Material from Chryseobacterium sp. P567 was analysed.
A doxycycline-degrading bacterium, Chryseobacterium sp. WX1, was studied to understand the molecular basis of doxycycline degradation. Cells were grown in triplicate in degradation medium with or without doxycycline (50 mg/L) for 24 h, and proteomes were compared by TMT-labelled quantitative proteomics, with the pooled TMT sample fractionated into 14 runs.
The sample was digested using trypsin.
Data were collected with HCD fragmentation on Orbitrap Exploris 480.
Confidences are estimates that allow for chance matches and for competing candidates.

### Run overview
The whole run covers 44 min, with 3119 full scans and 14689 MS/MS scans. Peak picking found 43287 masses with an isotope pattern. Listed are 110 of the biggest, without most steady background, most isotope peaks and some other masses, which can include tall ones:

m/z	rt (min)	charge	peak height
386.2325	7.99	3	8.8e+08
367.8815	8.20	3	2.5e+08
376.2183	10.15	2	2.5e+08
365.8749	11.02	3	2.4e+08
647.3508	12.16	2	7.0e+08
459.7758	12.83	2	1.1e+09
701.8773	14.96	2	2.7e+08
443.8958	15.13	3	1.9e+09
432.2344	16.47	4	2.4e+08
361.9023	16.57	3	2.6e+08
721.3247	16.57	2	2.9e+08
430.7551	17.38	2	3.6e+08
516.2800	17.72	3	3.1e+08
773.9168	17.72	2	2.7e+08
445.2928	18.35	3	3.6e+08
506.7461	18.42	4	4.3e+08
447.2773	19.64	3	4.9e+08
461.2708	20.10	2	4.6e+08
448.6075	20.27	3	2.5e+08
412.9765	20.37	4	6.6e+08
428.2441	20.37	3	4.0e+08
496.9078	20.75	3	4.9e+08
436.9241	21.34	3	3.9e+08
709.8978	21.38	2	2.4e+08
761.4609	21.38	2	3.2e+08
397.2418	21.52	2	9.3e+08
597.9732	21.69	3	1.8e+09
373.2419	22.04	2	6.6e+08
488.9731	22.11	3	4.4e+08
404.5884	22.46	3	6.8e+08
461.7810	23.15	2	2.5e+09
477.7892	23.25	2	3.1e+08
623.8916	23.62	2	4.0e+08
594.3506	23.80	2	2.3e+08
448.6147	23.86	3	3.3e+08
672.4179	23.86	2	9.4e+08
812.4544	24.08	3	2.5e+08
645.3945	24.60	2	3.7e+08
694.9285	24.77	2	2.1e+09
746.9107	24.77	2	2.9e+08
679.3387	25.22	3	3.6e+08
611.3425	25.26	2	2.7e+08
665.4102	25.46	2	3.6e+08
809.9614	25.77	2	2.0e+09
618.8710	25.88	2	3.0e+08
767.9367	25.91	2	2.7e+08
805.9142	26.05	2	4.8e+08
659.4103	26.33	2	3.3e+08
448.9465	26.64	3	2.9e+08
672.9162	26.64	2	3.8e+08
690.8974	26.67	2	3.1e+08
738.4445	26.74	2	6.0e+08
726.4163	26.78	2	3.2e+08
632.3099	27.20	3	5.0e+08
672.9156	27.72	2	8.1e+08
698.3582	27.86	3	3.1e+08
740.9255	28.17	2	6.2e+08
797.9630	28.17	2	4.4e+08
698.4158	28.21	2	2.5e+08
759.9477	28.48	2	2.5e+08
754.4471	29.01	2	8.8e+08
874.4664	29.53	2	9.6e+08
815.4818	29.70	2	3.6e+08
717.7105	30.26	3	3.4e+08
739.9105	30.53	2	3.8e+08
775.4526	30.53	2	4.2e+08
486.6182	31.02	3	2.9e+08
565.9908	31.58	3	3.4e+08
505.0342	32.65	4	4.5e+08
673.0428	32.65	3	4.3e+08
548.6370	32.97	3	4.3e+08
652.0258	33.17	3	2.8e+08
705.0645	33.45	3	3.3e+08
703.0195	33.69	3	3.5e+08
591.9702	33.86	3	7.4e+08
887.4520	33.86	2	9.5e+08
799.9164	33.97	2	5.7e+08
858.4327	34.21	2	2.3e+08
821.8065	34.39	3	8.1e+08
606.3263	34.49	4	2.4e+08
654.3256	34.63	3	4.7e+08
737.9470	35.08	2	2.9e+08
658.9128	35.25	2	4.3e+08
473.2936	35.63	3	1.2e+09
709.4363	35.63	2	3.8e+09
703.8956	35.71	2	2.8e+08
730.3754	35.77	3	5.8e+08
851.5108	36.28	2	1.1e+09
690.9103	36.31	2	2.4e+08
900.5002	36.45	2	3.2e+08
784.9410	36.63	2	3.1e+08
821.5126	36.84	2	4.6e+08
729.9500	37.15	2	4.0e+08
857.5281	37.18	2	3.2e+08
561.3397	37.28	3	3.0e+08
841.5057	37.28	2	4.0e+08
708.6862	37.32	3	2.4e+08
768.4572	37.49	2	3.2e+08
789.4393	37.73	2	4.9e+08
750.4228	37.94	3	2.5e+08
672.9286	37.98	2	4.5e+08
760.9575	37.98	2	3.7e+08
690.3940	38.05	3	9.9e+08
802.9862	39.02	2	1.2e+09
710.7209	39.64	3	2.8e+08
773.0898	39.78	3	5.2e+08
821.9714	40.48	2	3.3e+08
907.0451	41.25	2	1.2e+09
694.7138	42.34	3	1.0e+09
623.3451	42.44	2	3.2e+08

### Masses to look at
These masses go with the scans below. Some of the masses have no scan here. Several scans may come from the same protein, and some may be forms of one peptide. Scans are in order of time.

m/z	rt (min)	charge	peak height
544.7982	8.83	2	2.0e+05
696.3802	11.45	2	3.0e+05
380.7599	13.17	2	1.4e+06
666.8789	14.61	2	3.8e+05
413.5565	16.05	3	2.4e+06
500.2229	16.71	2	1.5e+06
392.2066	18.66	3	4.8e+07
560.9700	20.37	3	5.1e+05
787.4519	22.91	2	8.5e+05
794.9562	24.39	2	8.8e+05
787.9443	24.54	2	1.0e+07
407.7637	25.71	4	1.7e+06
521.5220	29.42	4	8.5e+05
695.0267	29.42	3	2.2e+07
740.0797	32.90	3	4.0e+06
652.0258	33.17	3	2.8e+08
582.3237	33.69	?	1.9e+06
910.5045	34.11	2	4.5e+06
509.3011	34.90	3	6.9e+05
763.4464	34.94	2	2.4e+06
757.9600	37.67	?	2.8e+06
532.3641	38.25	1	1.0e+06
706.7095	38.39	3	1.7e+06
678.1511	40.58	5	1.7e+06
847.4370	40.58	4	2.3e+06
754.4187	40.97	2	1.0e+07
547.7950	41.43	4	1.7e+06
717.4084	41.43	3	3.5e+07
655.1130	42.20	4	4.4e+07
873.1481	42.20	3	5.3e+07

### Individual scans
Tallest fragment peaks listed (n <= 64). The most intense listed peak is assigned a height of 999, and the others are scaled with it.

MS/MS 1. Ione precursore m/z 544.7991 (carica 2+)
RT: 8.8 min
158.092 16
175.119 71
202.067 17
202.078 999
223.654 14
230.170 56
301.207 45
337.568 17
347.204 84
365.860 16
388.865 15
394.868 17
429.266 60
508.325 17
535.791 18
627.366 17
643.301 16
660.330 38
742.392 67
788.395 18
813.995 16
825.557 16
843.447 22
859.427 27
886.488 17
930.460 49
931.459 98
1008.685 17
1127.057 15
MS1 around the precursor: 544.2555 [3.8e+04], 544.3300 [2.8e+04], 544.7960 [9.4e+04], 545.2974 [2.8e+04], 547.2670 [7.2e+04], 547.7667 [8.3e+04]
Sequence: [TMT6plex]-AQPTDTAR, probability 0.99
What each peak is: {"158.09": "y(1)-NH3+", "175.12": "y(1)+", "230.17": "whole tag", "301.21": "b(1)+", "347.20": "y(3)+", "429.27": "b(2)+", "535.79": "p-H2O++", "627.37": "b(4)+", "643.30": "y(6)-NH3+", "660.33": "y(6)+", "742.39": "b(5)+", "788.40": "y(7)+", "843.45": "b(6)+"}

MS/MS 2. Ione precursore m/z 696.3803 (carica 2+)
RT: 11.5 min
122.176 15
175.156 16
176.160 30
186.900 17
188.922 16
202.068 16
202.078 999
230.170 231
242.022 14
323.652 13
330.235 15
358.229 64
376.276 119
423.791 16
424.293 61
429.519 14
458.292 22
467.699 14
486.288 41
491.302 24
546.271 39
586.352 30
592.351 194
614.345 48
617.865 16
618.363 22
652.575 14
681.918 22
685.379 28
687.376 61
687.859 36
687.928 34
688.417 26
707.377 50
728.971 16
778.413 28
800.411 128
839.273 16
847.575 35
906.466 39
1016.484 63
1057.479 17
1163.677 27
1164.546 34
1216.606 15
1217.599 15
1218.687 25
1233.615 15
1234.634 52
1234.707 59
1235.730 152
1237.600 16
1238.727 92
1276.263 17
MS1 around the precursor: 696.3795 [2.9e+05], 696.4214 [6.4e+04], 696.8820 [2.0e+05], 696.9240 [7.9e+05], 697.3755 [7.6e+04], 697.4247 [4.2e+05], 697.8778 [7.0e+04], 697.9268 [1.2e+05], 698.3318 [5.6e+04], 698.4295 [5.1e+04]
Sequence: [TMT6plex]-QQGAAN[Deamidated]TDK[TMT6plex], probability 0.99
What each peak is: {"230.17": "whole tag", "330.24": "a(1)+", "358.23": "b(1)+", "376.28": "y(1)+", "458.29": "a(2)+", "486.29": "b(2)+", "491.30": "y(2)+", "586.35": "a(4)+", "592.35": "y(3)+", "614.35": "b(4)+", "685.38": "b(5)+", "687.38": "p-H2O++", "707.38": "y(4)+", "778.41": "y(5)+", "800.41": "b(6)+", "906.47": "y(7)+", "1016.48": "b(8)+"}

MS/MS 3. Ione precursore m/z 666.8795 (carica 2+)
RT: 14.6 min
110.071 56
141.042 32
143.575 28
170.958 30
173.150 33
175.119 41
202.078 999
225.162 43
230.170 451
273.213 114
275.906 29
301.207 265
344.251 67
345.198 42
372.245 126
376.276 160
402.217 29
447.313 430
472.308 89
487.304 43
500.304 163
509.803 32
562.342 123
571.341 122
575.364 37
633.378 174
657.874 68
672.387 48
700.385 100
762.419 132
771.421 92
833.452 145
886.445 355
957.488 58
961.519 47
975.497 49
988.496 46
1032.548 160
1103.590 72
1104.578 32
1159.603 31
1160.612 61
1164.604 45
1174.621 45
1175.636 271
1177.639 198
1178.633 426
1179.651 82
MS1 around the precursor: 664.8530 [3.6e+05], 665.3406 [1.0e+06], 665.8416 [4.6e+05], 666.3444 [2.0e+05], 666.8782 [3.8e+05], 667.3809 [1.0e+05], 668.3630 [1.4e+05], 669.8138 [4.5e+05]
Sequence: [TMT6plex]-AAQAEADAK[TMT6plex], probability 0.99
What each peak is: {"230.17": "whole tag", "273.21": "a(1)+", "301.21": "b(1)+", "344.25": "a(2)+", "372.25": "b(2)+", "376.28": "y(1)+", "447.31": "y(2)+", "472.31": "a(3)+", "500.30": "b(3)+", "562.34": "y(3)+", "571.34": "b(4)+", "633.38": "y(4)+", "657.87": "p-H2O++", "672.39": "a(5)+", "700.39": "b(5)+", "762.42": "y(5)+", "771.42": "b(6)+", "833.45": "y(6)+", "886.45": "b(7)+", "957.49": "b(8)+", "961.52": "y(7)+", "1032.55": "y(8)+"}

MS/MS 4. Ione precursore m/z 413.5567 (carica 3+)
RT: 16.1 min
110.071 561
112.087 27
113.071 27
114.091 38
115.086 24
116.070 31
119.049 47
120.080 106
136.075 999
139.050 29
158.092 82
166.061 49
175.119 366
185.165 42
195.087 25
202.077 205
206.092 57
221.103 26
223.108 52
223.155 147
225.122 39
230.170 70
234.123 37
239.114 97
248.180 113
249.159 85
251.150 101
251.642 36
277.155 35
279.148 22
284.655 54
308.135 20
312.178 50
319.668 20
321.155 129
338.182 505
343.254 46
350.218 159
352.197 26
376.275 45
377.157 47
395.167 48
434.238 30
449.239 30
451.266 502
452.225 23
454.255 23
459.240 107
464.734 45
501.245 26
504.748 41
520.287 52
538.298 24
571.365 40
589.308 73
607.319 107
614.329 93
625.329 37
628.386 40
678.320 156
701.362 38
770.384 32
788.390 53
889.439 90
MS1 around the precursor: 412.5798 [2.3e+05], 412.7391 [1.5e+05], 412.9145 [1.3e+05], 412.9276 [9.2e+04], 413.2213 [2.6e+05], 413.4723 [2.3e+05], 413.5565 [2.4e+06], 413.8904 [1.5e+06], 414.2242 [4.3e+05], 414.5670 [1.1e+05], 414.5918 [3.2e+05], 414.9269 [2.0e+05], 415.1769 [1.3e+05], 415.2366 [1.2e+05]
Sequence: VIHTSSYLYR, probability 0.99
What each peak is: {"110.07": "immonium H", "112.09": "immonium R-NH3", "136.08": "immonium Y", "158.09": "y(1)-NH3+", "175.12": "y(1)+", "185.17": "a(2)+", "221.10": "internal-HT-H2O", "223.16": "internal-IH-CO", "239.11": "internal-HT", "249.16": "internal-YL-CO", "251.15": "internal-IH", "277.16": "internal-YL", "321.16": "y(2)-NH3+", "338.18": "y(2)+", "350.22": "b(3)+", "352.20": "internal-IHT", "434.24": "y(3)-NH3+", "451.27": "b(4)+", "504.75": "y(8)-H2O++", "520.29": "b(5)-H2O+", "538.30": "b(5)+", "607.32": "b(6)-H2O+", "614.33": "y(4)+", "625.33": "b(6)+", "701.36": "y(5)+", "770.38": "b(7)-H2O+", "788.39": "b(7)+", "889.44": "y(7)+"}

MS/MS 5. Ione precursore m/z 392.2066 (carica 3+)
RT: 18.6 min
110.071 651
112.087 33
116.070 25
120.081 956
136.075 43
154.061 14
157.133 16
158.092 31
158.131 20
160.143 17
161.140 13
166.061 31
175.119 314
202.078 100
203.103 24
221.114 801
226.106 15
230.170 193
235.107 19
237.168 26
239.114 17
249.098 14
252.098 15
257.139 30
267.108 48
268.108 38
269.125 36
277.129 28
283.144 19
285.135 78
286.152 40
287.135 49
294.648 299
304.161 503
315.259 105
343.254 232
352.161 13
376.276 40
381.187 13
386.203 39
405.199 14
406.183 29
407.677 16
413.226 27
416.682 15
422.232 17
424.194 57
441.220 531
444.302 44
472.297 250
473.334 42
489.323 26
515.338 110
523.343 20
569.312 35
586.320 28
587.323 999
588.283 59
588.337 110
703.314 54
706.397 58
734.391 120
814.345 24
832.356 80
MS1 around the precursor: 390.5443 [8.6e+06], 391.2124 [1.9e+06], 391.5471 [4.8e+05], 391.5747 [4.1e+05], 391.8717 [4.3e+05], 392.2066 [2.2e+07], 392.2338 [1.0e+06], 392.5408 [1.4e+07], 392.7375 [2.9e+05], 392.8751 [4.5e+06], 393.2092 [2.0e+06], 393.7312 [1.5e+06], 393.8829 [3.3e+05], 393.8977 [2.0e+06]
Sequence: [TMT6plex]-IEDFHER, probability 0.99
What each peak is: {"110.07": "immonium H", "112.09": "immonium R-NH3", "120.08": "immonium F", "158.09": "y(1)-NH3+", "175.12": "y(1)+", "221.11": "y(3)++", "230.17": "whole tag", "239.11": "internal-HE-CO", "249.10": "internal-HE-H2O", "257.14": "internal-FH-CO", "267.11": "internal-HE", "285.14": "internal-FH", "286.15": "y(2)-H2O+", "287.14": "y(2)-NH3+", "294.65": "y(4)++", "304.16": "y(2)+", "315.26": "a(1)+", "343.25": "b(1)+", "352.16": "y(5)++", "386.20": "p-H2O+++", "407.68": "y(6)-H2O++", "416.68": "y(6)++", "424.19": "y(3)-NH3+", "441.22": "y(3)+", "444.30": "a(2)+", "472.30": "b(2)+", "569.31": "b(3)-H2O+", "587.32": "b(3)+", "588.28": "y(4)+", "703.31": "y(5)+", "706.40": "a(4)+", "734.39": "b(4)+", "814.35": "y(6)-H2O+", "832.36": "y(6)+"}

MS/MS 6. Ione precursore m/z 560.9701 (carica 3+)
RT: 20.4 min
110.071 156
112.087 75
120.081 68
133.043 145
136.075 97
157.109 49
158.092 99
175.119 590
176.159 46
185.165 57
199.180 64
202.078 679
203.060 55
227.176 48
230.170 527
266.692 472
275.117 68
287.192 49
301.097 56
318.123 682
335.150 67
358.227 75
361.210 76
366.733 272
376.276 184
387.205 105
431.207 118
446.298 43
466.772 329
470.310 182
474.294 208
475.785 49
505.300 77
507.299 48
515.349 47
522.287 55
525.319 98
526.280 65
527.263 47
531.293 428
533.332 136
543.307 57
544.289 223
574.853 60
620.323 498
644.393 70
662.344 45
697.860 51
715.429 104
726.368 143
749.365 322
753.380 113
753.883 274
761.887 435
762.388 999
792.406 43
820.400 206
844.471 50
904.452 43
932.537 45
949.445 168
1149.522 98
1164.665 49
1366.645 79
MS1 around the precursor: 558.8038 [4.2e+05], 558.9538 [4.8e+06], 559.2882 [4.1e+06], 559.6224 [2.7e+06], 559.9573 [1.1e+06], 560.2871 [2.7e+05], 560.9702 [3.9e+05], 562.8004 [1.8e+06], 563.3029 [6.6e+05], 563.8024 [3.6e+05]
Sequence: [TMT6plex]-GAFDEAEAEK[TMT6plex]R, probability 0.99
What each peak is: {"112.09": "immonium R-NH3", "120.08": "immonium F", "157.11": "y(1)-H2O+", "158.09": "y(1)-NH3+", "175.12": "y(1)+", "230.17": "whole tag", "266.69": "y(2)++", "287.19": "b(1)+", "358.23": "b(2)+", "366.73": "y(4)++", "466.77": "y(6)++", "505.30": "b(3)+", "515.35": "y(2)-NH3+", "522.29": "y(7)-H2O++", "531.29": "y(7)++", "620.32": "b(4)+", "644.39": "y(3)-NH3+", "662.34": "y(9)++", "697.86": "y(10)++", "715.43": "y(4)-NH3+", "749.37": "b(5)+", "792.41": "a(6)+", "820.40": "b(6)+", "844.47": "y(5)-NH3+", "932.54": "y(6)+", "949.45": "b(7)+", "1149.52": "b(9)+"}

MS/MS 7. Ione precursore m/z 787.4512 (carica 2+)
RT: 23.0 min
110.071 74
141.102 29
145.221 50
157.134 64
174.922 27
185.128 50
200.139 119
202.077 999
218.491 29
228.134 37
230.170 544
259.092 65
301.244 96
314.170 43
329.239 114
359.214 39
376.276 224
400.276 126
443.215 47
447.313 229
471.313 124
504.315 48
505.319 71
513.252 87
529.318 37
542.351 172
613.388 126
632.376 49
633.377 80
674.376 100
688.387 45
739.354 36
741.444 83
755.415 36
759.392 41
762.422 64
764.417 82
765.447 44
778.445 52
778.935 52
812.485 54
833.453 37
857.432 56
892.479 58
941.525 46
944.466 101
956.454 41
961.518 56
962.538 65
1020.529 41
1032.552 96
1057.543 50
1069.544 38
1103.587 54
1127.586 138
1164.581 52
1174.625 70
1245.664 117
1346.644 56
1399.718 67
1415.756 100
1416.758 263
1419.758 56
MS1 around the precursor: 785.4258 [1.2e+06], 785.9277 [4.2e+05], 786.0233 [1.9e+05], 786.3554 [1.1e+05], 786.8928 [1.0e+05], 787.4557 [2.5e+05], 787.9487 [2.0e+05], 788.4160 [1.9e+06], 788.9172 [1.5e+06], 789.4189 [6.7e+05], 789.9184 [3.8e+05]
Against scan 3, this peptide measures about 241.14 Da heavier. The peaks in common include scan 3's y(1)+, y(2)+, y(4)+, y(5)+, y(6)+, y(7)+ and y(8)+. Moved by the same mass: scan 3's b(1)+ to 542.35 (b(4)+ here), b(2)+ to 613.39 (b(5)+ here), b(3)+ to 741.44 (b(6)+ here), b(4)+ to 812.49 (b(7)+ here), b(5)+ to 941.53 (b(8)+ here).
Sequence: [TMT6plex]-VAAAAQAEADAK[TMT6plex], probability 0.99
What each peak is: {"230.17": "whole tag", "301.24": "a(1)+", "329.24": "b(1)+", "376.28": "y(1)+", "400.28": "b(2)+", "447.31": "y(2)+", "471.31": "b(3)+", "542.35": "b(4)+", "613.39": "b(5)+", "633.38": "y(4)+", "741.44": "b(6)+", "762.42": "y(5)+", "778.45": "p-H2O++", "778.94": "p-NH3++", "812.49": "b(7)+", "833.45": "y(6)+", "941.53": "b(8)+", "961.52": "y(7)+", "1032.55": "y(8)+", "1103.59": "y(9)+", "1127.59": "b(10)+", "1174.63": "y(10)+", "1245.66": "y(11)+"}

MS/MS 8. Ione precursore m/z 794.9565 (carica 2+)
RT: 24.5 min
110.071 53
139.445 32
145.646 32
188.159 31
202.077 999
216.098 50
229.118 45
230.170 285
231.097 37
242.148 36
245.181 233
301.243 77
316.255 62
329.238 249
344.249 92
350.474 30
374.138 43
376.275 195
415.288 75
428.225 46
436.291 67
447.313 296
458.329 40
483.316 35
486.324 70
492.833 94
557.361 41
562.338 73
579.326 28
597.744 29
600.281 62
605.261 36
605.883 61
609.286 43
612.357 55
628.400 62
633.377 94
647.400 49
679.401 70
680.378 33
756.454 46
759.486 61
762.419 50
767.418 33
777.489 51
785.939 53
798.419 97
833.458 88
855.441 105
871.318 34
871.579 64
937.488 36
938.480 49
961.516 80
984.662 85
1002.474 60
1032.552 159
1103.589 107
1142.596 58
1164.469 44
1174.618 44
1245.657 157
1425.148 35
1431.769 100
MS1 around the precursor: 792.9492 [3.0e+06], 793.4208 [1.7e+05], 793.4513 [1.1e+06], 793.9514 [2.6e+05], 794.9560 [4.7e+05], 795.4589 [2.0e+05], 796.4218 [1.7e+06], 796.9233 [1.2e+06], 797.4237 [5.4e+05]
Sequence: [TMT6plex]-LAAAAQAEADAK[TMT6plex] with an M+1 precursor, probability 0.50; or [TMT6plex]-IAAAAQAEADAK[TMT6plex] with an M+1 precursor, probability 0.50
Leucine and isoleucine cannot be told apart here.
What each peak is (best match): {"230.17": "whole tag", "376.28": "y(1)+", "447.31": "y(2)+", "562.34": "y(3)+", "633.38": "y(4)+", "762.42": "y(5)+", "785.94": "p-NH3++", "833.46": "y(6)+", "961.52": "y(7)+", "1032.55": "y(8)+", "1103.59": "y(9)+", "1174.62": "y(10)+", "1245.66": "y(11)+"}

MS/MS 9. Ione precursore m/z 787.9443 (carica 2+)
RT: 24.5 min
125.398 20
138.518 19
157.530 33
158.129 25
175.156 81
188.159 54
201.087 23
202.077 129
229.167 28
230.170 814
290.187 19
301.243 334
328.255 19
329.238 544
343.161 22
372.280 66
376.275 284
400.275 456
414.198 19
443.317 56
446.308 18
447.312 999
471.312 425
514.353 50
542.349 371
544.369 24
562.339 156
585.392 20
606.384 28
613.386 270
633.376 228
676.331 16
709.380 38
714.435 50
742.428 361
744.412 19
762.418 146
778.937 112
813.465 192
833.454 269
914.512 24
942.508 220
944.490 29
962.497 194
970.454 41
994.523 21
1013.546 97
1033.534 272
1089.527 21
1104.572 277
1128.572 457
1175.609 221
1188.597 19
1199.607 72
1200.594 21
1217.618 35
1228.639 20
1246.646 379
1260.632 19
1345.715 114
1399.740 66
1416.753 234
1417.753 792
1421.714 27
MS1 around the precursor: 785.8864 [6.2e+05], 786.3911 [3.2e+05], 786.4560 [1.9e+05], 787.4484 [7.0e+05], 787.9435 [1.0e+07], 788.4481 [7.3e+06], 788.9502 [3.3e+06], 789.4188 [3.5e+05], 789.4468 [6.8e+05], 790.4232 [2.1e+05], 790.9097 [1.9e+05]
Relative to scan 7, this peptide measures about 0.99 Da heavier. The peaks in common include that scan's b(3)+, b(4)+, b(5)+, y(1)+, y(2)+, y(4)+, y(5)+ and y(6)+. Shifted by that mass: that scan's b(6)+ to 742.43, b(7)+ to 813.47, b(8)+ to 942.51, b(10)+ to 1128.57, y(7)+ to 962.50.
Sequence: [TMT6plex]-VAAAAQ[Deamidated]AEADAK[TMT6plex], probability 0.99
What each peak is: {"201.09": "internal-AQ[Deamidated]", "230.17": "whole tag", "301.24": "a(1)+", "329.24": "b(1)+", "343.16": "internal-AAAQ[Deamidated]", "372.28": "a(2)+", "376.28": "y(1)+", "400.28": "b(2)+", "443.32": "a(3)+", "447.31": "y(2)+", "471.31": "b(3)+", "514.35": "a(4)+", "542.35": "b(4)+", "562.34": "y(3)+", "585.39": "a(5)+", "613.39": "b(5)+", "633.38": "y(4)+", "714.44": "a(6)+", "742.43": "b(6)+", "744.41": "y(5)-H2O+", "762.42": "y(5)+", "778.94": "p-H2O++", "813.47": "b(7)+", "833.45": "y(6)+", "914.51": "a(8)+", "942.51": "b(8)+", "944.49": "y(7)-H2O+", "962.50": "y(7)+", "1013.55": "b(9)+", "1033.53": "y(8)+", "1104.57": "y(9)+", "1128.57": "b(10)+", "1175.61": "y(10)+", "1199.61": "b(11)+", "1228.64": "y(11)-H2O+", "1246.65": "y(11)+"}

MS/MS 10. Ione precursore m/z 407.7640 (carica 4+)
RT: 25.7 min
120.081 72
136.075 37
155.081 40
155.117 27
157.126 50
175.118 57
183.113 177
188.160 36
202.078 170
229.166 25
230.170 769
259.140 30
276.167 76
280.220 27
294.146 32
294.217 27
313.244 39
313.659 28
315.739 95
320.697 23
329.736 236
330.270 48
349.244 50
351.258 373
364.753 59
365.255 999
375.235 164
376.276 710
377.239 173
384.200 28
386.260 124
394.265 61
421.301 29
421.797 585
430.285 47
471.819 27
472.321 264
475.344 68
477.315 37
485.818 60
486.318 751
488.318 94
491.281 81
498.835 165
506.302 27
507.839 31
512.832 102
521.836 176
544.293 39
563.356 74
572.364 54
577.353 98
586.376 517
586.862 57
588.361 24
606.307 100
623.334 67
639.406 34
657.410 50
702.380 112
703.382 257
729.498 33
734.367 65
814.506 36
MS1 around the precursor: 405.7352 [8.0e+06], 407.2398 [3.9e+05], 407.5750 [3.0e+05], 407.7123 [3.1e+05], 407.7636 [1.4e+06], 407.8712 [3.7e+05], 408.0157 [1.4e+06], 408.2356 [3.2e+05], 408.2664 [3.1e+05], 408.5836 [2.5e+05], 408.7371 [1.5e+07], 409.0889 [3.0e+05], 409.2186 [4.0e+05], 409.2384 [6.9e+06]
Sequence: [TMT6plex]-K[TMT6plex]AALEAE[Dehydrated]VK[TMT6plex], probability 0.90
What each peak is: {"230.17": "whole tag", "294.22": "b(1)++", "320.70": "y(4)-NH3++", "329.74": "b(2)++", "365.26": "b(3)++", "376.28": "y(1)+", "421.80": "b(4)++", "475.34": "y(2)+", "477.32": "b(5)-H2O++", "486.32": "b(5)++", "512.83": "b(6)-H2O++", "521.84": "b(6)++", "577.35": "b(7)++", "586.38": "y(3)+", "639.41": "y(4)-H2O+", "657.41": "y(4)+", "729.50": "b(3)+"}

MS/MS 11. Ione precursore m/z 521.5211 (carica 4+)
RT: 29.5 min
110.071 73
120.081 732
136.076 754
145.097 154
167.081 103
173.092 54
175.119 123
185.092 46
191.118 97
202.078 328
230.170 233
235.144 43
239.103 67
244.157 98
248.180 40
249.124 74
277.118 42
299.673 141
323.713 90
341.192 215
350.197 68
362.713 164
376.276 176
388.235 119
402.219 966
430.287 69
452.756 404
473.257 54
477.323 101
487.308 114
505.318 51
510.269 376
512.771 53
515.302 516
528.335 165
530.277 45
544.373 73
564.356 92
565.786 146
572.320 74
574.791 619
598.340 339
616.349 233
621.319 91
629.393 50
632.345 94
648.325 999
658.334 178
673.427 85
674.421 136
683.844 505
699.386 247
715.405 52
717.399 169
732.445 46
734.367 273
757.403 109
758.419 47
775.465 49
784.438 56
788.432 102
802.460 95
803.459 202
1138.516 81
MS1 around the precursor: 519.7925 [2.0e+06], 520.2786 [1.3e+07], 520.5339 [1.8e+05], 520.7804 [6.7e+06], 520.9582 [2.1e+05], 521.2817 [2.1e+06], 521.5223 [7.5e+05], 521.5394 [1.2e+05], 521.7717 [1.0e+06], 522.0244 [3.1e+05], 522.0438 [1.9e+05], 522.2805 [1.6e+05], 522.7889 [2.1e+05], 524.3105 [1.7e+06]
Sequence: [TMT6plex]-GDITTAFEDEENK[TMT6plex]R, probability 0.99
What each peak is: {"120.08": "immonium F", "145.10": "internal-TA-CO", "173.09": "internal-TA", "175.12": "y(1)+", "230.17": "whole tag", "249.12": "internal-FE-CO", "277.12": "internal-FE", "323.71": "y(3)++", "388.24": "y(4)++", "402.22": "b(2)+", "452.76": "y(5)++", "487.31": "a(3)+", "510.27": "y(6)++", "515.30": "b(3)+", "565.79": "y(7)-H2O++", "574.79": "y(7)++", "598.34": "b(4)-H2O+", "616.35": "b(4)+", "629.39": "y(3)-NH3+", "648.33": "y(8)++", "683.84": "y(9)++", "699.39": "b(5)-H2O+", "717.40": "b(5)+", "734.37": "y(10)++", "775.47": "y(4)+", "788.43": "b(6)+"}

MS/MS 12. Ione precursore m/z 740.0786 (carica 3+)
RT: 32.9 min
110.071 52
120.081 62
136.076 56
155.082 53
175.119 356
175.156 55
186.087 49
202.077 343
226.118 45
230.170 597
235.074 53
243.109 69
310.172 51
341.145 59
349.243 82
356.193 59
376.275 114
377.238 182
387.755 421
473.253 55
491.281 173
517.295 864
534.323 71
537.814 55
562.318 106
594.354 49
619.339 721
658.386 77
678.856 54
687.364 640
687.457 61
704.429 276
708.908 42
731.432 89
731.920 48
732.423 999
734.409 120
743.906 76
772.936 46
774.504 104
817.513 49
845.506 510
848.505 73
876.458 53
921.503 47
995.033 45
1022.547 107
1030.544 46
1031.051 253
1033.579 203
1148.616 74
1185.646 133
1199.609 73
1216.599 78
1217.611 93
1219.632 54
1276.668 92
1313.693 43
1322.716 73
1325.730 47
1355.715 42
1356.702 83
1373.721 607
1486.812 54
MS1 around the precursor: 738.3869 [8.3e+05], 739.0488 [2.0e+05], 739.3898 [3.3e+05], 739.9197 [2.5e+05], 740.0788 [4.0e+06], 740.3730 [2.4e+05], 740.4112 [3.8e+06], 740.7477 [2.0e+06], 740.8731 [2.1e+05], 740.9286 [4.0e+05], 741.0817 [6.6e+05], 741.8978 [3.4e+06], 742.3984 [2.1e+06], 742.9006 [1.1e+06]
Sequence: [TMT6plex]-FNAGIIPGADGSDK[TMT6plex]IER, probability 0.99
What each peak is: {"120.08": "immonium F", "155.08": "internal-PG", "175.12": "y(1)+", "186.09": "internal-NA", "226.12": "internal-PGA", "230.17": "whole tag", "243.11": "internal-NAG", "341.15": "internal-PGAD", "349.24": "a(1)+", "356.19": "internal-NAGI", "377.24": "b(1)+", "387.76": "y(4)++", "491.28": "b(2)+", "517.30": "y(7)++", "534.32": "a(3)+", "562.32": "b(3)+", "619.34": "b(4)+", "678.86": "y(11)-NH3++", "687.36": "y(11)++", "704.43": "a(5)+", "732.42": "b(5)+", "734.41": "p-NH3+++", "743.91": "y(12)++", "774.50": "y(4)+", "817.51": "a(6)+", "845.51": "b(6)+", "921.50": "y(16)++", "1033.58": "y(7)+", "1148.62": "y(8)+", "1185.65": "b(10)+", "1276.67": "y(10)+", "1355.72": "y(11)-H2O+", "1356.70": "y(11)-NH3+", "1373.72": "y(11)+", "1486.81": "y(12)+"}

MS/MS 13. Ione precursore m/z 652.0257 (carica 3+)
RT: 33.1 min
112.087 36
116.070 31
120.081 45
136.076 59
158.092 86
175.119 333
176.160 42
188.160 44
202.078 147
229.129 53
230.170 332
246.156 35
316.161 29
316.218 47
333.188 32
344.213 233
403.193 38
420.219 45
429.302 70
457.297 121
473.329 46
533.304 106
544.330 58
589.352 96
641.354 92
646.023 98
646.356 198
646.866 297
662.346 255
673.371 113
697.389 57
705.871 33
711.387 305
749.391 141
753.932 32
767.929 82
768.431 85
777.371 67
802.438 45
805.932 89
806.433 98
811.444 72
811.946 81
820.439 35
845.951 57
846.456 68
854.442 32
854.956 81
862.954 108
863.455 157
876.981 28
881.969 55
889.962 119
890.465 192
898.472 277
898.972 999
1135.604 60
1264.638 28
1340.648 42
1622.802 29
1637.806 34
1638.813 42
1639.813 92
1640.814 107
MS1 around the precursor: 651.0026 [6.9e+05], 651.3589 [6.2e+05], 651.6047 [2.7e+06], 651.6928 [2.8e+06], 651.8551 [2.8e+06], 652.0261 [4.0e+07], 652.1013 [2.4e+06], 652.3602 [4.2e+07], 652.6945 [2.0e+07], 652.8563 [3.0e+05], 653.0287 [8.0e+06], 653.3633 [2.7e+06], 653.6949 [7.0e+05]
Sequence: [TMT6plex]-NISEFK[TMT6plex]DEISSAR, probability 0.99
What each peak is: {"112.09": "immonium R-NH3", "120.08": "immonium F", "158.09": "y(1)-NH3+", "175.12": "y(1)+", "229.13": "y(2)-NH3+", "230.17": "whole tag", "246.16": "y(2)+", "316.16": "y(3)-NH3+", "316.22": "a(1)+", "333.19": "y(3)+", "344.21": "b(1)+", "403.19": "y(4)-NH3+", "420.22": "y(4)+", "429.30": "a(2)+", "457.30": "b(2)+", "533.30": "y(5)+", "544.33": "b(3)+", "589.35": "b(6)++", "641.35": "y(9)++", "646.02": "p-H2O+++", "646.36": "p-NH3+++", "646.87": "b(7)++", "662.35": "y(6)+", "673.37": "b(4)+", "705.87": "y(10)++", "711.39": "b(8)++", "749.39": "y(11)++", "767.93": "b(9)++", "768.43": "b(9)++ M+1", "777.37": "y(7)+", "805.93": "y(12)++", "806.43": "y(12)++ M+1", "811.44": "b(10)++", "811.95": "b(10)++ M+1", "820.44": "b(5)+", "845.95": "b(11)-H2O++", "846.46": "b(11)-H2O++ M+1", "854.96": "b(11)++", "881.97": "b(12)-NH3++"}

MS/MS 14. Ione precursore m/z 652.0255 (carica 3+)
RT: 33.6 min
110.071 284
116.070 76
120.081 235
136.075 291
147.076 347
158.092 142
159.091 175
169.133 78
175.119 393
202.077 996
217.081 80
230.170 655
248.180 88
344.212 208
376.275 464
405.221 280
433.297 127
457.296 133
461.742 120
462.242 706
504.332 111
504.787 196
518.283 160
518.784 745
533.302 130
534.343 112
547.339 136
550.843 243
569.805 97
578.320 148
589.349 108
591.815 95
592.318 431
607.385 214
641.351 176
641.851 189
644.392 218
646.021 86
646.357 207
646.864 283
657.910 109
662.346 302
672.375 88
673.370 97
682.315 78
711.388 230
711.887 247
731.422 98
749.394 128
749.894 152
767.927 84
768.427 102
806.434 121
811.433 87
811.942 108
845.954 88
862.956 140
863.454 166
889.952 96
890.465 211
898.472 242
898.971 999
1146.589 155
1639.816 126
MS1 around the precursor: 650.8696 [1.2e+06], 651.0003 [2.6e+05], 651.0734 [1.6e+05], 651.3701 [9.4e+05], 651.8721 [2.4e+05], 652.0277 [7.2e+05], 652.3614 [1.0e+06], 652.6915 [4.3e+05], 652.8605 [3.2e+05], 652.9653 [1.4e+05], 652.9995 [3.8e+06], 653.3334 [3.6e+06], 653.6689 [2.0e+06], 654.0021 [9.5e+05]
The same precursor as scan 13. The peaks in common include that scan's b(7)++, b(8)++, b(9)++, y(1)+, y(5)+, y(6)+, y(9)++ and y(11)++.
Sequence: [TMT6plex]-NISEFK[TMT6plex]DEISSAR, probability 0.99
What each peak is: {"120.08": "immonium F", "158.09": "y(1)-NH3+", "175.12": "y(1)+", "230.17": "whole tag", "344.21": "b(1)+", "457.30": "b(2)+", "533.30": "y(5)+", "589.35": "b(6)++", "641.35": "y(9)++", "641.85": "y(9)++ M+1", "646.02": "p-H2O+++", "646.36": "p-NH3+++", "646.86": "b(7)++", "662.35": "y(6)+", "673.37": "b(4)+", "711.39": "b(8)++", "711.89": "b(8)++ M+1", "749.39": "y(11)++", "749.89": "y(11)++ M+1", "767.93": "b(9)++", "768.43": "b(9)++ M+1", "845.95": "b(11)-H2O++"}

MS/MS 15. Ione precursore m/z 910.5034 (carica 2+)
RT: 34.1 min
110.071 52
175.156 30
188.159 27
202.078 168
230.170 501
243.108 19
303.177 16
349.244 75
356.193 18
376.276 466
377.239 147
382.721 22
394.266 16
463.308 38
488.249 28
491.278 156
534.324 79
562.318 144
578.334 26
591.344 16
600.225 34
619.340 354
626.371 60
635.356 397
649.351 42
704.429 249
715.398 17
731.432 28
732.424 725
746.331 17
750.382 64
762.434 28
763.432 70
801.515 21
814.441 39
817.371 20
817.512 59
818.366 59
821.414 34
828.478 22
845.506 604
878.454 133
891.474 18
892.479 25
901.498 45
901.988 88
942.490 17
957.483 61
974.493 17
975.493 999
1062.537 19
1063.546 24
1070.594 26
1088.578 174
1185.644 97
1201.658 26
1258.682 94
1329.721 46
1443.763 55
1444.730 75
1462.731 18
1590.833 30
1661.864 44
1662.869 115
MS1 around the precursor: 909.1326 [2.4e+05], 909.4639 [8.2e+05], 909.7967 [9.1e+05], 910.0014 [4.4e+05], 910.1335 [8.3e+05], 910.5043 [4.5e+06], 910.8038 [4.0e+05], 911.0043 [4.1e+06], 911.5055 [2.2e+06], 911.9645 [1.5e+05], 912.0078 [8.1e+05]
Against scan 12, this peptide measures about 398.22 Da lighter. The peaks in common include that scan's b(1)+, b(2)+, b(3)+, b(4)+, b(5)+, b(6)+ and b(10)+. Moved by the same mass, divided by the ion's charge: that scan's y(4)+ to 376.28 (y(1)+ here), y(7)+ to 635.36 (y(4)+ here), y(8)+ to 750.38 (y(5)+ here), y(11)+ to 975.49 (y(8)+ here), y(11)++ to 488.25 (y(8)++ here).
Sequence: [TMT6plex]-FNAGIIPGADGSDK[TMT6plex], probability 0.99
What each peak is: {"230.17": "whole tag", "243.11": "internal-NAG", "349.24": "a(1)+", "356.19": "internal-NAGI", "376.28": "y(1)+", "377.24": "b(1)+", "488.25": "y(8)++", "491.28": "b(2)+", "534.32": "a(3)+", "562.32": "b(3)+", "578.33": "y(3)+", "591.34": "a(4)+", "619.34": "b(4)+", "635.36": "y(4)+", "704.43": "a(5)+", "715.40": "b(5)-NH3+", "732.42": "b(5)+", "750.38": "y(5)+", "817.51": "a(6)+", "821.41": "y(6)+", "828.48": "b(6)-NH3+", "845.51": "b(6)+", "901.50": "p-H2O++", "901.99": "p-NH3++", "957.48": "y(8)-H2O+", "975.49": "y(8)+", "1088.58": "y(9)+", "1185.64": "b(10)+", "1201.66": "y(10)+", "1258.68": "y(11)+", "1443.76": "y(13)+", "1444.73": "b(13)+"}

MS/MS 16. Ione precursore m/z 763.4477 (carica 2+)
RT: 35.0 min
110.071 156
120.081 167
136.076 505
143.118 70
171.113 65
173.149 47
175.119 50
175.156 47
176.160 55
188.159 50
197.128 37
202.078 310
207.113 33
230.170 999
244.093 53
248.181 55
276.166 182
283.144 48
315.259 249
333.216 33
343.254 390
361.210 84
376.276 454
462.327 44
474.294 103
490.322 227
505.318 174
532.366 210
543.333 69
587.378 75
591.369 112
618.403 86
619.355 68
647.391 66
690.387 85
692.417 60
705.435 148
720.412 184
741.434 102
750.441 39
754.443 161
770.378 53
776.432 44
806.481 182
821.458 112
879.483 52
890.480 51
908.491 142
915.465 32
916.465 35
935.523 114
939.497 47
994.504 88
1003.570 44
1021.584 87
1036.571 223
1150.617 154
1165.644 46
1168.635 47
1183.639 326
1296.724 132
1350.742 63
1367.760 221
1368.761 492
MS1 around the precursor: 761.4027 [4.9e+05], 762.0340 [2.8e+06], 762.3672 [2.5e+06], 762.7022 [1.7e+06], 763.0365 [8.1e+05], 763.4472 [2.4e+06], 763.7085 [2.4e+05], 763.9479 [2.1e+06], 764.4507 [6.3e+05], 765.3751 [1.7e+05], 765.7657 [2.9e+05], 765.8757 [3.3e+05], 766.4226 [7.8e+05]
Sequence: [TMT6plex]-LFTETSLEK[TMT6plex], probability 0.99
What each peak is: {"120.08": "immonium F", "230.17": "whole tag", "315.26": "a(1)+", "343.25": "b(1)+", "376.28": "y(1)+", "462.33": "a(2)+", "490.32": "b(2)+", "505.32": "y(2)+", "591.37": "b(3)+", "618.40": "y(3)+", "692.42": "a(4)+", "705.44": "y(4)+", "720.41": "b(4)+", "754.44": "p-H2O++", "806.48": "y(5)+", "821.46": "b(5)+", "890.48": "b(6)-H2O+", "908.49": "b(6)+", "935.52": "y(6)+", "1003.57": "b(7)-H2O+", "1021.58": "b(7)+", "1036.57": "y(7)+", "1150.62": "b(8)+", "1183.64": "y(8)+"}

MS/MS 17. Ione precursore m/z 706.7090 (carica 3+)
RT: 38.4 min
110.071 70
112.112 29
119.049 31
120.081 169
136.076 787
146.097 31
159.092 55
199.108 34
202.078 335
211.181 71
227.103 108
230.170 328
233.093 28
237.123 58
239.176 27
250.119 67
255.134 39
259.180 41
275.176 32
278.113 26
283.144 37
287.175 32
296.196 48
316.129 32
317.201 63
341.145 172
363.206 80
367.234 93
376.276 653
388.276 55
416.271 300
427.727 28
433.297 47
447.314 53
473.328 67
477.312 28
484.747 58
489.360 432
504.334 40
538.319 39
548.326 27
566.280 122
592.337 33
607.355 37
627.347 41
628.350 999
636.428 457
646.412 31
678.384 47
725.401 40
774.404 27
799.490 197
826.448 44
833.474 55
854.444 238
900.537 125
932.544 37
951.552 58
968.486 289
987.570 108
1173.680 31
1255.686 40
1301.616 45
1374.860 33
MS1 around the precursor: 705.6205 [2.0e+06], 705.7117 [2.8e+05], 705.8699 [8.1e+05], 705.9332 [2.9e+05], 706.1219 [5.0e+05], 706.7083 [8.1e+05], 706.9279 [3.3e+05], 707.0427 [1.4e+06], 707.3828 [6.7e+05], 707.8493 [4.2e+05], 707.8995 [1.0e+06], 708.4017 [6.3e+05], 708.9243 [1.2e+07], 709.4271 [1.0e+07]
Sequence: [TMT6plex]-SVPDPENYSTYFIK[TMT6plex], probability 0.99
What each peak is: {"120.08": "immonium F", "136.08": "immonium Y", "199.11": "internal-PE-CO", "227.10": "internal-PE", "230.17": "whole tag", "250.12": "internal-NY-CO", "278.11": "internal-NY", "317.20": "b(1)+", "341.15": "internal-PEN", "376.28": "y(1)+", "388.28": "a(2)+", "416.27": "b(2)+", "489.36": "y(2)+", "628.35": "b(4)+", "636.43": "y(3)+", "725.40": "b(5)+", "799.49": "y(4)+", "826.45": "a(6)+", "854.44": "b(6)+", "900.54": "y(5)+", "968.49": "b(7)+", "987.57": "y(6)+", "1301.62": "b(10)-H2O+"}

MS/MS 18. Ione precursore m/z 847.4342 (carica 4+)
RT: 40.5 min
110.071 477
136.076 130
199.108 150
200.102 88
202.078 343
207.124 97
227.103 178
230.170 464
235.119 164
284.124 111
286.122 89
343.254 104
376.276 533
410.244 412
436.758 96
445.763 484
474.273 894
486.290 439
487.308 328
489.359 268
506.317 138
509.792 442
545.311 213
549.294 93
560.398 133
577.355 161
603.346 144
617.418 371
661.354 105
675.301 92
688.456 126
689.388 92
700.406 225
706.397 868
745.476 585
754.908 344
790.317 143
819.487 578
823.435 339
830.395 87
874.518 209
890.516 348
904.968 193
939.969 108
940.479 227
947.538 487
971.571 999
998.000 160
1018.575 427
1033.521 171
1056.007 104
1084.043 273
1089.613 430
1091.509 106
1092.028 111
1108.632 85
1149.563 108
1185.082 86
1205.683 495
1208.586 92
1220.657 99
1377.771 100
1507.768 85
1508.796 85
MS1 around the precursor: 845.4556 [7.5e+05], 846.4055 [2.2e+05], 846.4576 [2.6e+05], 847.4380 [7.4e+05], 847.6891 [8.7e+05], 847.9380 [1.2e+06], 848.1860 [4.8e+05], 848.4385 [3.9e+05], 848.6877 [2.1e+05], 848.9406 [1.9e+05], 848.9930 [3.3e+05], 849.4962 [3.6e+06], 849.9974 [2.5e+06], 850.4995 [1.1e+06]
Sequence: [TMT6plex]-IYAELAGAAMTADAYHMTAPHPEGAGAIK[TMT6plex], probability 0.99
What each peak is: {"110.07": "immonium H", "136.08": "immonium Y", "199.11": "internal-PE-CO", "200.10": "internal-AGA", "207.12": "internal-PH-CO", "227.10": "internal-PE", "230.17": "whole tag", "235.12": "internal-PH", "284.12": "internal-PEG", "343.25": "b(1)+", "376.28": "y(1)+", "486.29": "y(8)++", "489.36": "y(2)+", "506.32": "b(2)+", "549.29": "y(14)+++", "560.40": "y(3)+", "577.36": "b(3)+", "603.35": "y(10)++", "617.42": "y(4)+", "688.46": "y(5)+", "689.39": "y(12)++", "706.40": "b(4)+", "745.48": "y(6)+", "754.91": "y(13)++", "819.49": "b(5)+", "823.44": "y(14)++", "874.52": "y(7)+", "890.52": "b(6)+", "904.97": "y(15)++", "939.97": "b(16)++", "940.48": "y(16)++", "947.54": "b(7)+", "971.57": "y(8)+", "998.00": "y(17)++", "1018.58": "b(8)+", "1033.52": "y(18)++", "1056.01": "b(18)++", "1084.04": "y(19)++", "1089.61": "b(9)+", "1108.63": "y(9)+", "1149.56": "y(20)++", "1185.08": "y(21)++", "1205.68": "y(10)+", "1208.59": "b(21)++", "1220.66": "b(10)+", "1377.77": "y(12)+", "1507.77": "b(13)+", "1508.80": "y(13)+"}

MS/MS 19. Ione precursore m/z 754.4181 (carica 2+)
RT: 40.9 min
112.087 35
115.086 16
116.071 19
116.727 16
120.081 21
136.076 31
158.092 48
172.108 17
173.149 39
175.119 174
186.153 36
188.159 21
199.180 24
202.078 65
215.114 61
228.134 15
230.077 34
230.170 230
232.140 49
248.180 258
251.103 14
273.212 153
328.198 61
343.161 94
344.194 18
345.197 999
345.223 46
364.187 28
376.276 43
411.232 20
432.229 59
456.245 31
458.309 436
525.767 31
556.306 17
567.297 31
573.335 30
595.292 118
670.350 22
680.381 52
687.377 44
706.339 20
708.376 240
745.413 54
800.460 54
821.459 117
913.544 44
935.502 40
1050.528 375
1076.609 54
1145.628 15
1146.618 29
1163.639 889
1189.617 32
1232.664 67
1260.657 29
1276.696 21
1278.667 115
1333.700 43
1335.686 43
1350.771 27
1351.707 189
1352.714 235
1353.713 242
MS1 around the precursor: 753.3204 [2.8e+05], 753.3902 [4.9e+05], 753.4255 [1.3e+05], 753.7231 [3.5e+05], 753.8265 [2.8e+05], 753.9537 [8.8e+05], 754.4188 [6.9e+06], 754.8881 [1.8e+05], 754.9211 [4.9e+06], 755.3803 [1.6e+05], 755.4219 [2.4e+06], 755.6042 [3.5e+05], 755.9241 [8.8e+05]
Sequence: [TMT6plex]-N[Deamidated]SYIINDILGR, probability 0.99
What each peak is: {"112.09": "immonium R-NH3", "136.08": "immonium Y", "158.09": "y(1)-NH3+", "175.12": "y(1)+", "215.11": "y(2)-NH3+", "228.13": "internal-IN", "230.08": "internal-ND", "230.17": "whole tag", "232.14": "y(2)+", "251.10": "internal-SY", "328.20": "y(3)-NH3+", "343.16": "internal-IND", "344.19": "y(6)++", "345.20": "b(1)+", "345.22": "y(3)+", "364.19": "internal-SYI", "432.23": "b(2)+", "456.25": "internal-IIND", "458.31": "y(4)+", "556.31": "y(5)-NH3+", "567.30": "a(3)+", "573.34": "y(5)+", "595.29": "b(3)+", "670.35": "y(6)-NH3+", "680.38": "a(4)+", "687.38": "y(6)+", "708.38": "b(4)+", "745.41": "p-H2O++", "800.46": "y(7)+", "821.46": "b(5)+", "913.54": "y(8)+", "935.50": "b(6)+", "1050.53": "b(7)+", "1076.61": "y(9)+", "1145.63": "y(10)-H2O+", "1146.62": "y(10)-NH3+", "1163.64": "y(10)+", "1276.70": "b(9)+"}

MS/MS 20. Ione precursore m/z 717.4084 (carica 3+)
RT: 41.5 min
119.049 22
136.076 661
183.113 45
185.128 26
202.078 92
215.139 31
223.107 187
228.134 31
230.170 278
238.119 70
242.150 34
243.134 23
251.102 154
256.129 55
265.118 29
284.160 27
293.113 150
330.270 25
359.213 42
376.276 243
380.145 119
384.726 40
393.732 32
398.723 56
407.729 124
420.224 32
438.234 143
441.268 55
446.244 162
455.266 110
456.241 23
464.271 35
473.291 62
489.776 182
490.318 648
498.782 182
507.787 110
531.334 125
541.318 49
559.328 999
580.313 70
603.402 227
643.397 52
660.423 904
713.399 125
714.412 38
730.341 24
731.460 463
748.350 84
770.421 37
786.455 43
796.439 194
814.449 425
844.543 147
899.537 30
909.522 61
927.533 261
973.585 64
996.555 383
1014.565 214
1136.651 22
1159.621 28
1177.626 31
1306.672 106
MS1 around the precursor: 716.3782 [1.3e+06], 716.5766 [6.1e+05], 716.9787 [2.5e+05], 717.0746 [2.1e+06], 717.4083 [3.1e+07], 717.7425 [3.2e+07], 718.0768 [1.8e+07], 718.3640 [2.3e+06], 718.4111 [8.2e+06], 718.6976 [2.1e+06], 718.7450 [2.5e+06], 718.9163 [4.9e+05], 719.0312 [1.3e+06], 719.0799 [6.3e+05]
Sequence: [TMT6plex]-ESIPGTISYELAGLNK[TMT6plex], probability 0.80; or [TMT6plex]-ETVPGTISYELAGLNK[TMT6plex], probability 0.20
Different peptides fit this precursor.
What each peak is (best match): {"136.08": "immonium Y", "185.13": "internal-LA", "215.14": "internal-TI", "223.11": "internal-SY-CO", "228.13": "internal-LN", "230.17": "whole tag", "238.12": "internal-PGT-H2O", "242.15": "internal-LAG", "243.13": "internal-EL", "251.10": "internal-SY", "256.13": "internal-PGT", "265.12": "internal-YE-CO", "293.11": "internal-YE", "359.21": "b(1)+", "376.28": "y(1)+", "380.15": "internal-SYE", "446.24": "b(2)+", "456.24": "internal-PGTIS", "473.29": "y(2)-NH3+", "490.32": "y(2)+", "531.33": "a(3)+", "541.32": "b(3)-H2O+", "559.33": "b(3)+", "603.40": "y(3)+", "643.40": "y(4)-NH3+", "660.42": "y(4)+", "713.40": "b(5)+", "731.46": "y(5)+", "786.46": "a(6)+", "814.45": "b(6)+", "844.54": "y(6)+", "899.54": "a(7)+", "909.52": "b(7)-H2O+", "927.53": "b(7)+", "973.59": "y(7)+", "996.56": "b(8)-H2O+", "1014.57": "b(8)+", "1136.65": "y(8)+", "1159.62": "b(9)-H2O+", "1177.63": "b(9)+", "1306.67": "b(10)+"}

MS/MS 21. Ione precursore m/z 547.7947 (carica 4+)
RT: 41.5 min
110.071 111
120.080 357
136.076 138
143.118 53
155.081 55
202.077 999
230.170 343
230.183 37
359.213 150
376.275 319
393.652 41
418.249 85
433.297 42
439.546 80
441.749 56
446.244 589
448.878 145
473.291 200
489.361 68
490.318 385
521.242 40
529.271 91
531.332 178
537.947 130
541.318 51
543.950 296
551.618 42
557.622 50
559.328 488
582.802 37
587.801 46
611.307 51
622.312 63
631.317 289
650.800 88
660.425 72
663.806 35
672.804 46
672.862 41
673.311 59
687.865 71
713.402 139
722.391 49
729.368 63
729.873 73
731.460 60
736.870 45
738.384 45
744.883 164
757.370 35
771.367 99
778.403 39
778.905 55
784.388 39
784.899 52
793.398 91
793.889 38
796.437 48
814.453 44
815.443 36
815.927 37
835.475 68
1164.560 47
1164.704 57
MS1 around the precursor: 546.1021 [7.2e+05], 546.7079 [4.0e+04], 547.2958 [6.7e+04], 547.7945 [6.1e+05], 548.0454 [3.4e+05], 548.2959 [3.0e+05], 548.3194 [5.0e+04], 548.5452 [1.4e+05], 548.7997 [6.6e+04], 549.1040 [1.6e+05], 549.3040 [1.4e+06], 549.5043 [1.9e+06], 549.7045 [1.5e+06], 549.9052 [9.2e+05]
Sequence: [TMT6plex]-ESIPGTISYELAGLNK[TMT6plex] + a calcium ion in place of two protons (+37.947 Da) (site open), probability 0.90
What each peak is: {"136.08": "immonium Y", "155.08": "internal-PG", "230.17": "whole tag", "359.21": "b(1)+", "376.28": "y(1)+", "418.25": "a(2)+", "446.24": "b(2)+", "473.29": "y(2)-NH3+", "490.32": "y(2)+", "531.33": "a(3)+", "541.32": "b(3)-H2O+", "559.33": "b(3)+", "587.80": "y(8)++", "622.31": "y(9)-H2O++", "631.32": "y(9)++", "660.43": "y(4)+", "687.87": "y(10)++", "713.40": "b(5)+", "729.87": "y(11)-NH3++", "731.46": "y(5)+", "738.38": "y(11)++", "796.44": "b(6)-H2O+", "814.45": "b(6)+"}

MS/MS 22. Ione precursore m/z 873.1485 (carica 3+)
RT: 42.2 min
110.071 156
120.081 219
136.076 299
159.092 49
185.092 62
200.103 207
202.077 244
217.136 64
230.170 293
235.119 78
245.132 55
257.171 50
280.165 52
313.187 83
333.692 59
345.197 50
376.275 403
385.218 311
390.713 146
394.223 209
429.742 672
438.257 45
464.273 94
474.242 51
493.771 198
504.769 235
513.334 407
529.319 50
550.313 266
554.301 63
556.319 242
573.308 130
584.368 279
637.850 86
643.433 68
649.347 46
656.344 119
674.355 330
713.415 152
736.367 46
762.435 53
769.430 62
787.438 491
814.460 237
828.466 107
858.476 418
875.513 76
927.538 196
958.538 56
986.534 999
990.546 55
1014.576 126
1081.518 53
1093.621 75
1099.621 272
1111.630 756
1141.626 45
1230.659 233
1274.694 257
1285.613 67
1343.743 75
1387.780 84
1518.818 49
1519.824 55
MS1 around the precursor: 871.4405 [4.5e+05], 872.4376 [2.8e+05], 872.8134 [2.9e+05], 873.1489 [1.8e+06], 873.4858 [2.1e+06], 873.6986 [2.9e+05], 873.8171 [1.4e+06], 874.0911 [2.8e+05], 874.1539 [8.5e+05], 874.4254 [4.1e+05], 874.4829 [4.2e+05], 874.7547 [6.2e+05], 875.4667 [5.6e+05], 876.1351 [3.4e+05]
Sequence: [TMT6plex]-DEVTLAQIMIYPSLTEAHK[TMT6plex], probability 0.99
What each peak is: {"110.07": "immonium H", "136.08": "immonium Y", "185.09": "internal-PS", "200.10": "internal-AQ", "217.14": "internal-IM-CO", "230.17": "whole tag", "245.13": "internal-IM", "257.17": "y(2)++", "313.19": "internal-LAQ", "345.20": "b(1)+", "376.28": "y(1)+", "464.27": "y(6)++", "474.24": "b(2)+", "513.33": "y(2)+", "556.32": "y(8)++", "573.31": "b(3)+", "584.37": "y(3)+", "637.85": "y(9)++", "656.34": "b(4)-H2O+", "674.36": "b(4)+", "713.42": "y(4)+", "769.43": "b(5)-H2O+", "787.44": "b(5)+", "814.46": "y(5)+", "858.48": "b(6)+", "927.54": "y(6)+", "958.54": "a(7)+", "986.53": "b(7)+", "1014.58": "y(7)+", "1093.62": "y(8)-H2O+", "1099.62": "b(8)+", "1111.63": "y(8)+", "1230.66": "b(9)+", "1274.69": "y(9)+", "1343.74": "b(10)+", "1387.78": "y(10)+", "1518.82": "y(11)+", "1519.82": "y(11)+ M+1"}

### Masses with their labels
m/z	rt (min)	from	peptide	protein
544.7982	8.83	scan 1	[TMT6plex]-AQPTDTAR	rpsP
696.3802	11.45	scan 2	[TMT6plex]-QQGAAN[Deamidated]TDK[TMT6plex]	Peptidylprolyl isomerase (A0A411DQT4)
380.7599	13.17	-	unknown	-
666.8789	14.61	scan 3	[TMT6plex]-AAQAEADAK[TMT6plex]	rpsP
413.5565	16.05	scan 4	VIHTSSYLYR	Alcaligin biosynthesis protein (A0A411DMM4)
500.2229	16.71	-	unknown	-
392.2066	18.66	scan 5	[TMT6plex]-IEDFHER	radA
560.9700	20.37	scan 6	[TMT6plex]-GAFDEAEAEK[TMT6plex]R	rpsP
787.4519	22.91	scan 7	[TMT6plex]-VAAAAQAEADAK[TMT6plex]	rpsP
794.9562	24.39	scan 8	[TMT6plex]-LAAAAQAEADAK[TMT6plex] with an M+1 precursor (I or L uncertain)	a variant or close relative of rpsP
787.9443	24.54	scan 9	[TMT6plex]-VAAAAQ[Deamidated]AEADAK[TMT6plex]	rpsP
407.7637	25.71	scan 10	[TMT6plex]-K[TMT6plex]AALEAE[Dehydrated]VK[TMT6plex]	rpsP
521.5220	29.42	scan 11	[TMT6plex]-GDITTAFEDEENK[TMT6plex]R	Peptidylprolyl isomerase (A0A411DQT4)
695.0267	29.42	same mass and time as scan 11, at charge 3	[TMT6plex]-GDITTAFEDEENK[TMT6plex]R	Peptidylprolyl isomerase (A0A411DQT4)
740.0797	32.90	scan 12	[TMT6plex]-FNAGIIPGADGSDK[TMT6plex]IER	Peptidylprolyl isomerase (A0A411DQT4)
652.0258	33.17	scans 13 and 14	[TMT6plex]-NISEFK[TMT6plex]DEISSAR	fabZ
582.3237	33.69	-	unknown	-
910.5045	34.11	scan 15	[TMT6plex]-FNAGIIPGADGSDK[TMT6plex]	Peptidylprolyl isomerase (A0A411DQT4)
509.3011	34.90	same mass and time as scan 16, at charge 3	[TMT6plex]-LFTETSLEK[TMT6plex]	a variant or close relative of radA
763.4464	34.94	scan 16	[TMT6plex]-LFTETSLEK[TMT6plex]	a variant or close relative of radA
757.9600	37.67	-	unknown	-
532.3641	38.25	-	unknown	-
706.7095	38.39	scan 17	[TMT6plex]-SVPDPENYSTYFIK[TMT6plex]	fabZ
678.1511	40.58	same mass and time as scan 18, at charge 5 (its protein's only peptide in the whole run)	[TMT6plex]-IYAELAGAAMTADAYHMTAPHPEGAGAIK[TMT6plex]	fabF (rests on one peptide)
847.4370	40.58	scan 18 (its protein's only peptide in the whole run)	[TMT6plex]-IYAELAGAAMTADAYHMTAPHPEGAGAIK[TMT6plex]	fabF (rests on one peptide)
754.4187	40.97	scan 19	[TMT6plex]-N[Deamidated]SYIINDILGR	Alcaligin biosynthesis protein (A0A411DMM4)
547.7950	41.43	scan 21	[TMT6plex]-ESIPGTISYELAGLNK[TMT6plex] with a calcium ion in place of two protons (+37.947 Da) (unlocalised)	Peptidylprolyl isomerase (A0A411DQT4)
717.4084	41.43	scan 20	[TMT6plex]-ESIPGTISYELAGLNK[TMT6plex] (uncertain)	Peptidylprolyl isomerase (A0A411DQT4), if the peptide is right
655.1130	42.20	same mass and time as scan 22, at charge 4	[TMT6plex]-DEVTLAQIMIYPSLTEAHK[TMT6plex]	Peptidylprolyl isomerase (A0A411DQT4)
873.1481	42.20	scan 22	[TMT6plex]-DEVTLAQIMIYPSLTEAHK[TMT6plex]	Peptidylprolyl isomerase (A0A411DQT4)

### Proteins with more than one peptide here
- Scans 1, 3, 6, 7, 8, 9 and 10: 6 peptides of Small ribosomal subunit protein bS16 (rpsP, A0A411DJU2, Chryseobacterium indologenes) or of its close relatives.
- Scans 2, 11, 12, 15, 21 and 22: 6 peptides of Peptidylprolyl isomerase (EU348_16520, A0A411DQT4, Chryseobacterium indologenes). These scans cover residues 59-67, 178-196 and 335-381 of its 455 residues. Scan 20 may belong here too.
- Scans 4 and 19: 2 peptides of Alcaligin biosynthesis protein (EU348_10540, A0A411DMM4, Chryseobacterium indologenes). These scans cover residues 172-181 and 401-411 of its 438 residues.
- Scans 5 and 16: 2 peptides of DNA repair protein RadA (radA, A0A1N7LLG1, Chryseobacterium gambrini) or of its close relatives.
- Scans 13, 14 and 17: 2 peptides of Multifunctional fusion protein (fabZ, A0A411DJN2, Chryseobacterium indologenes). These scans cover residues 177-189 and 393-406 of its 465 residues.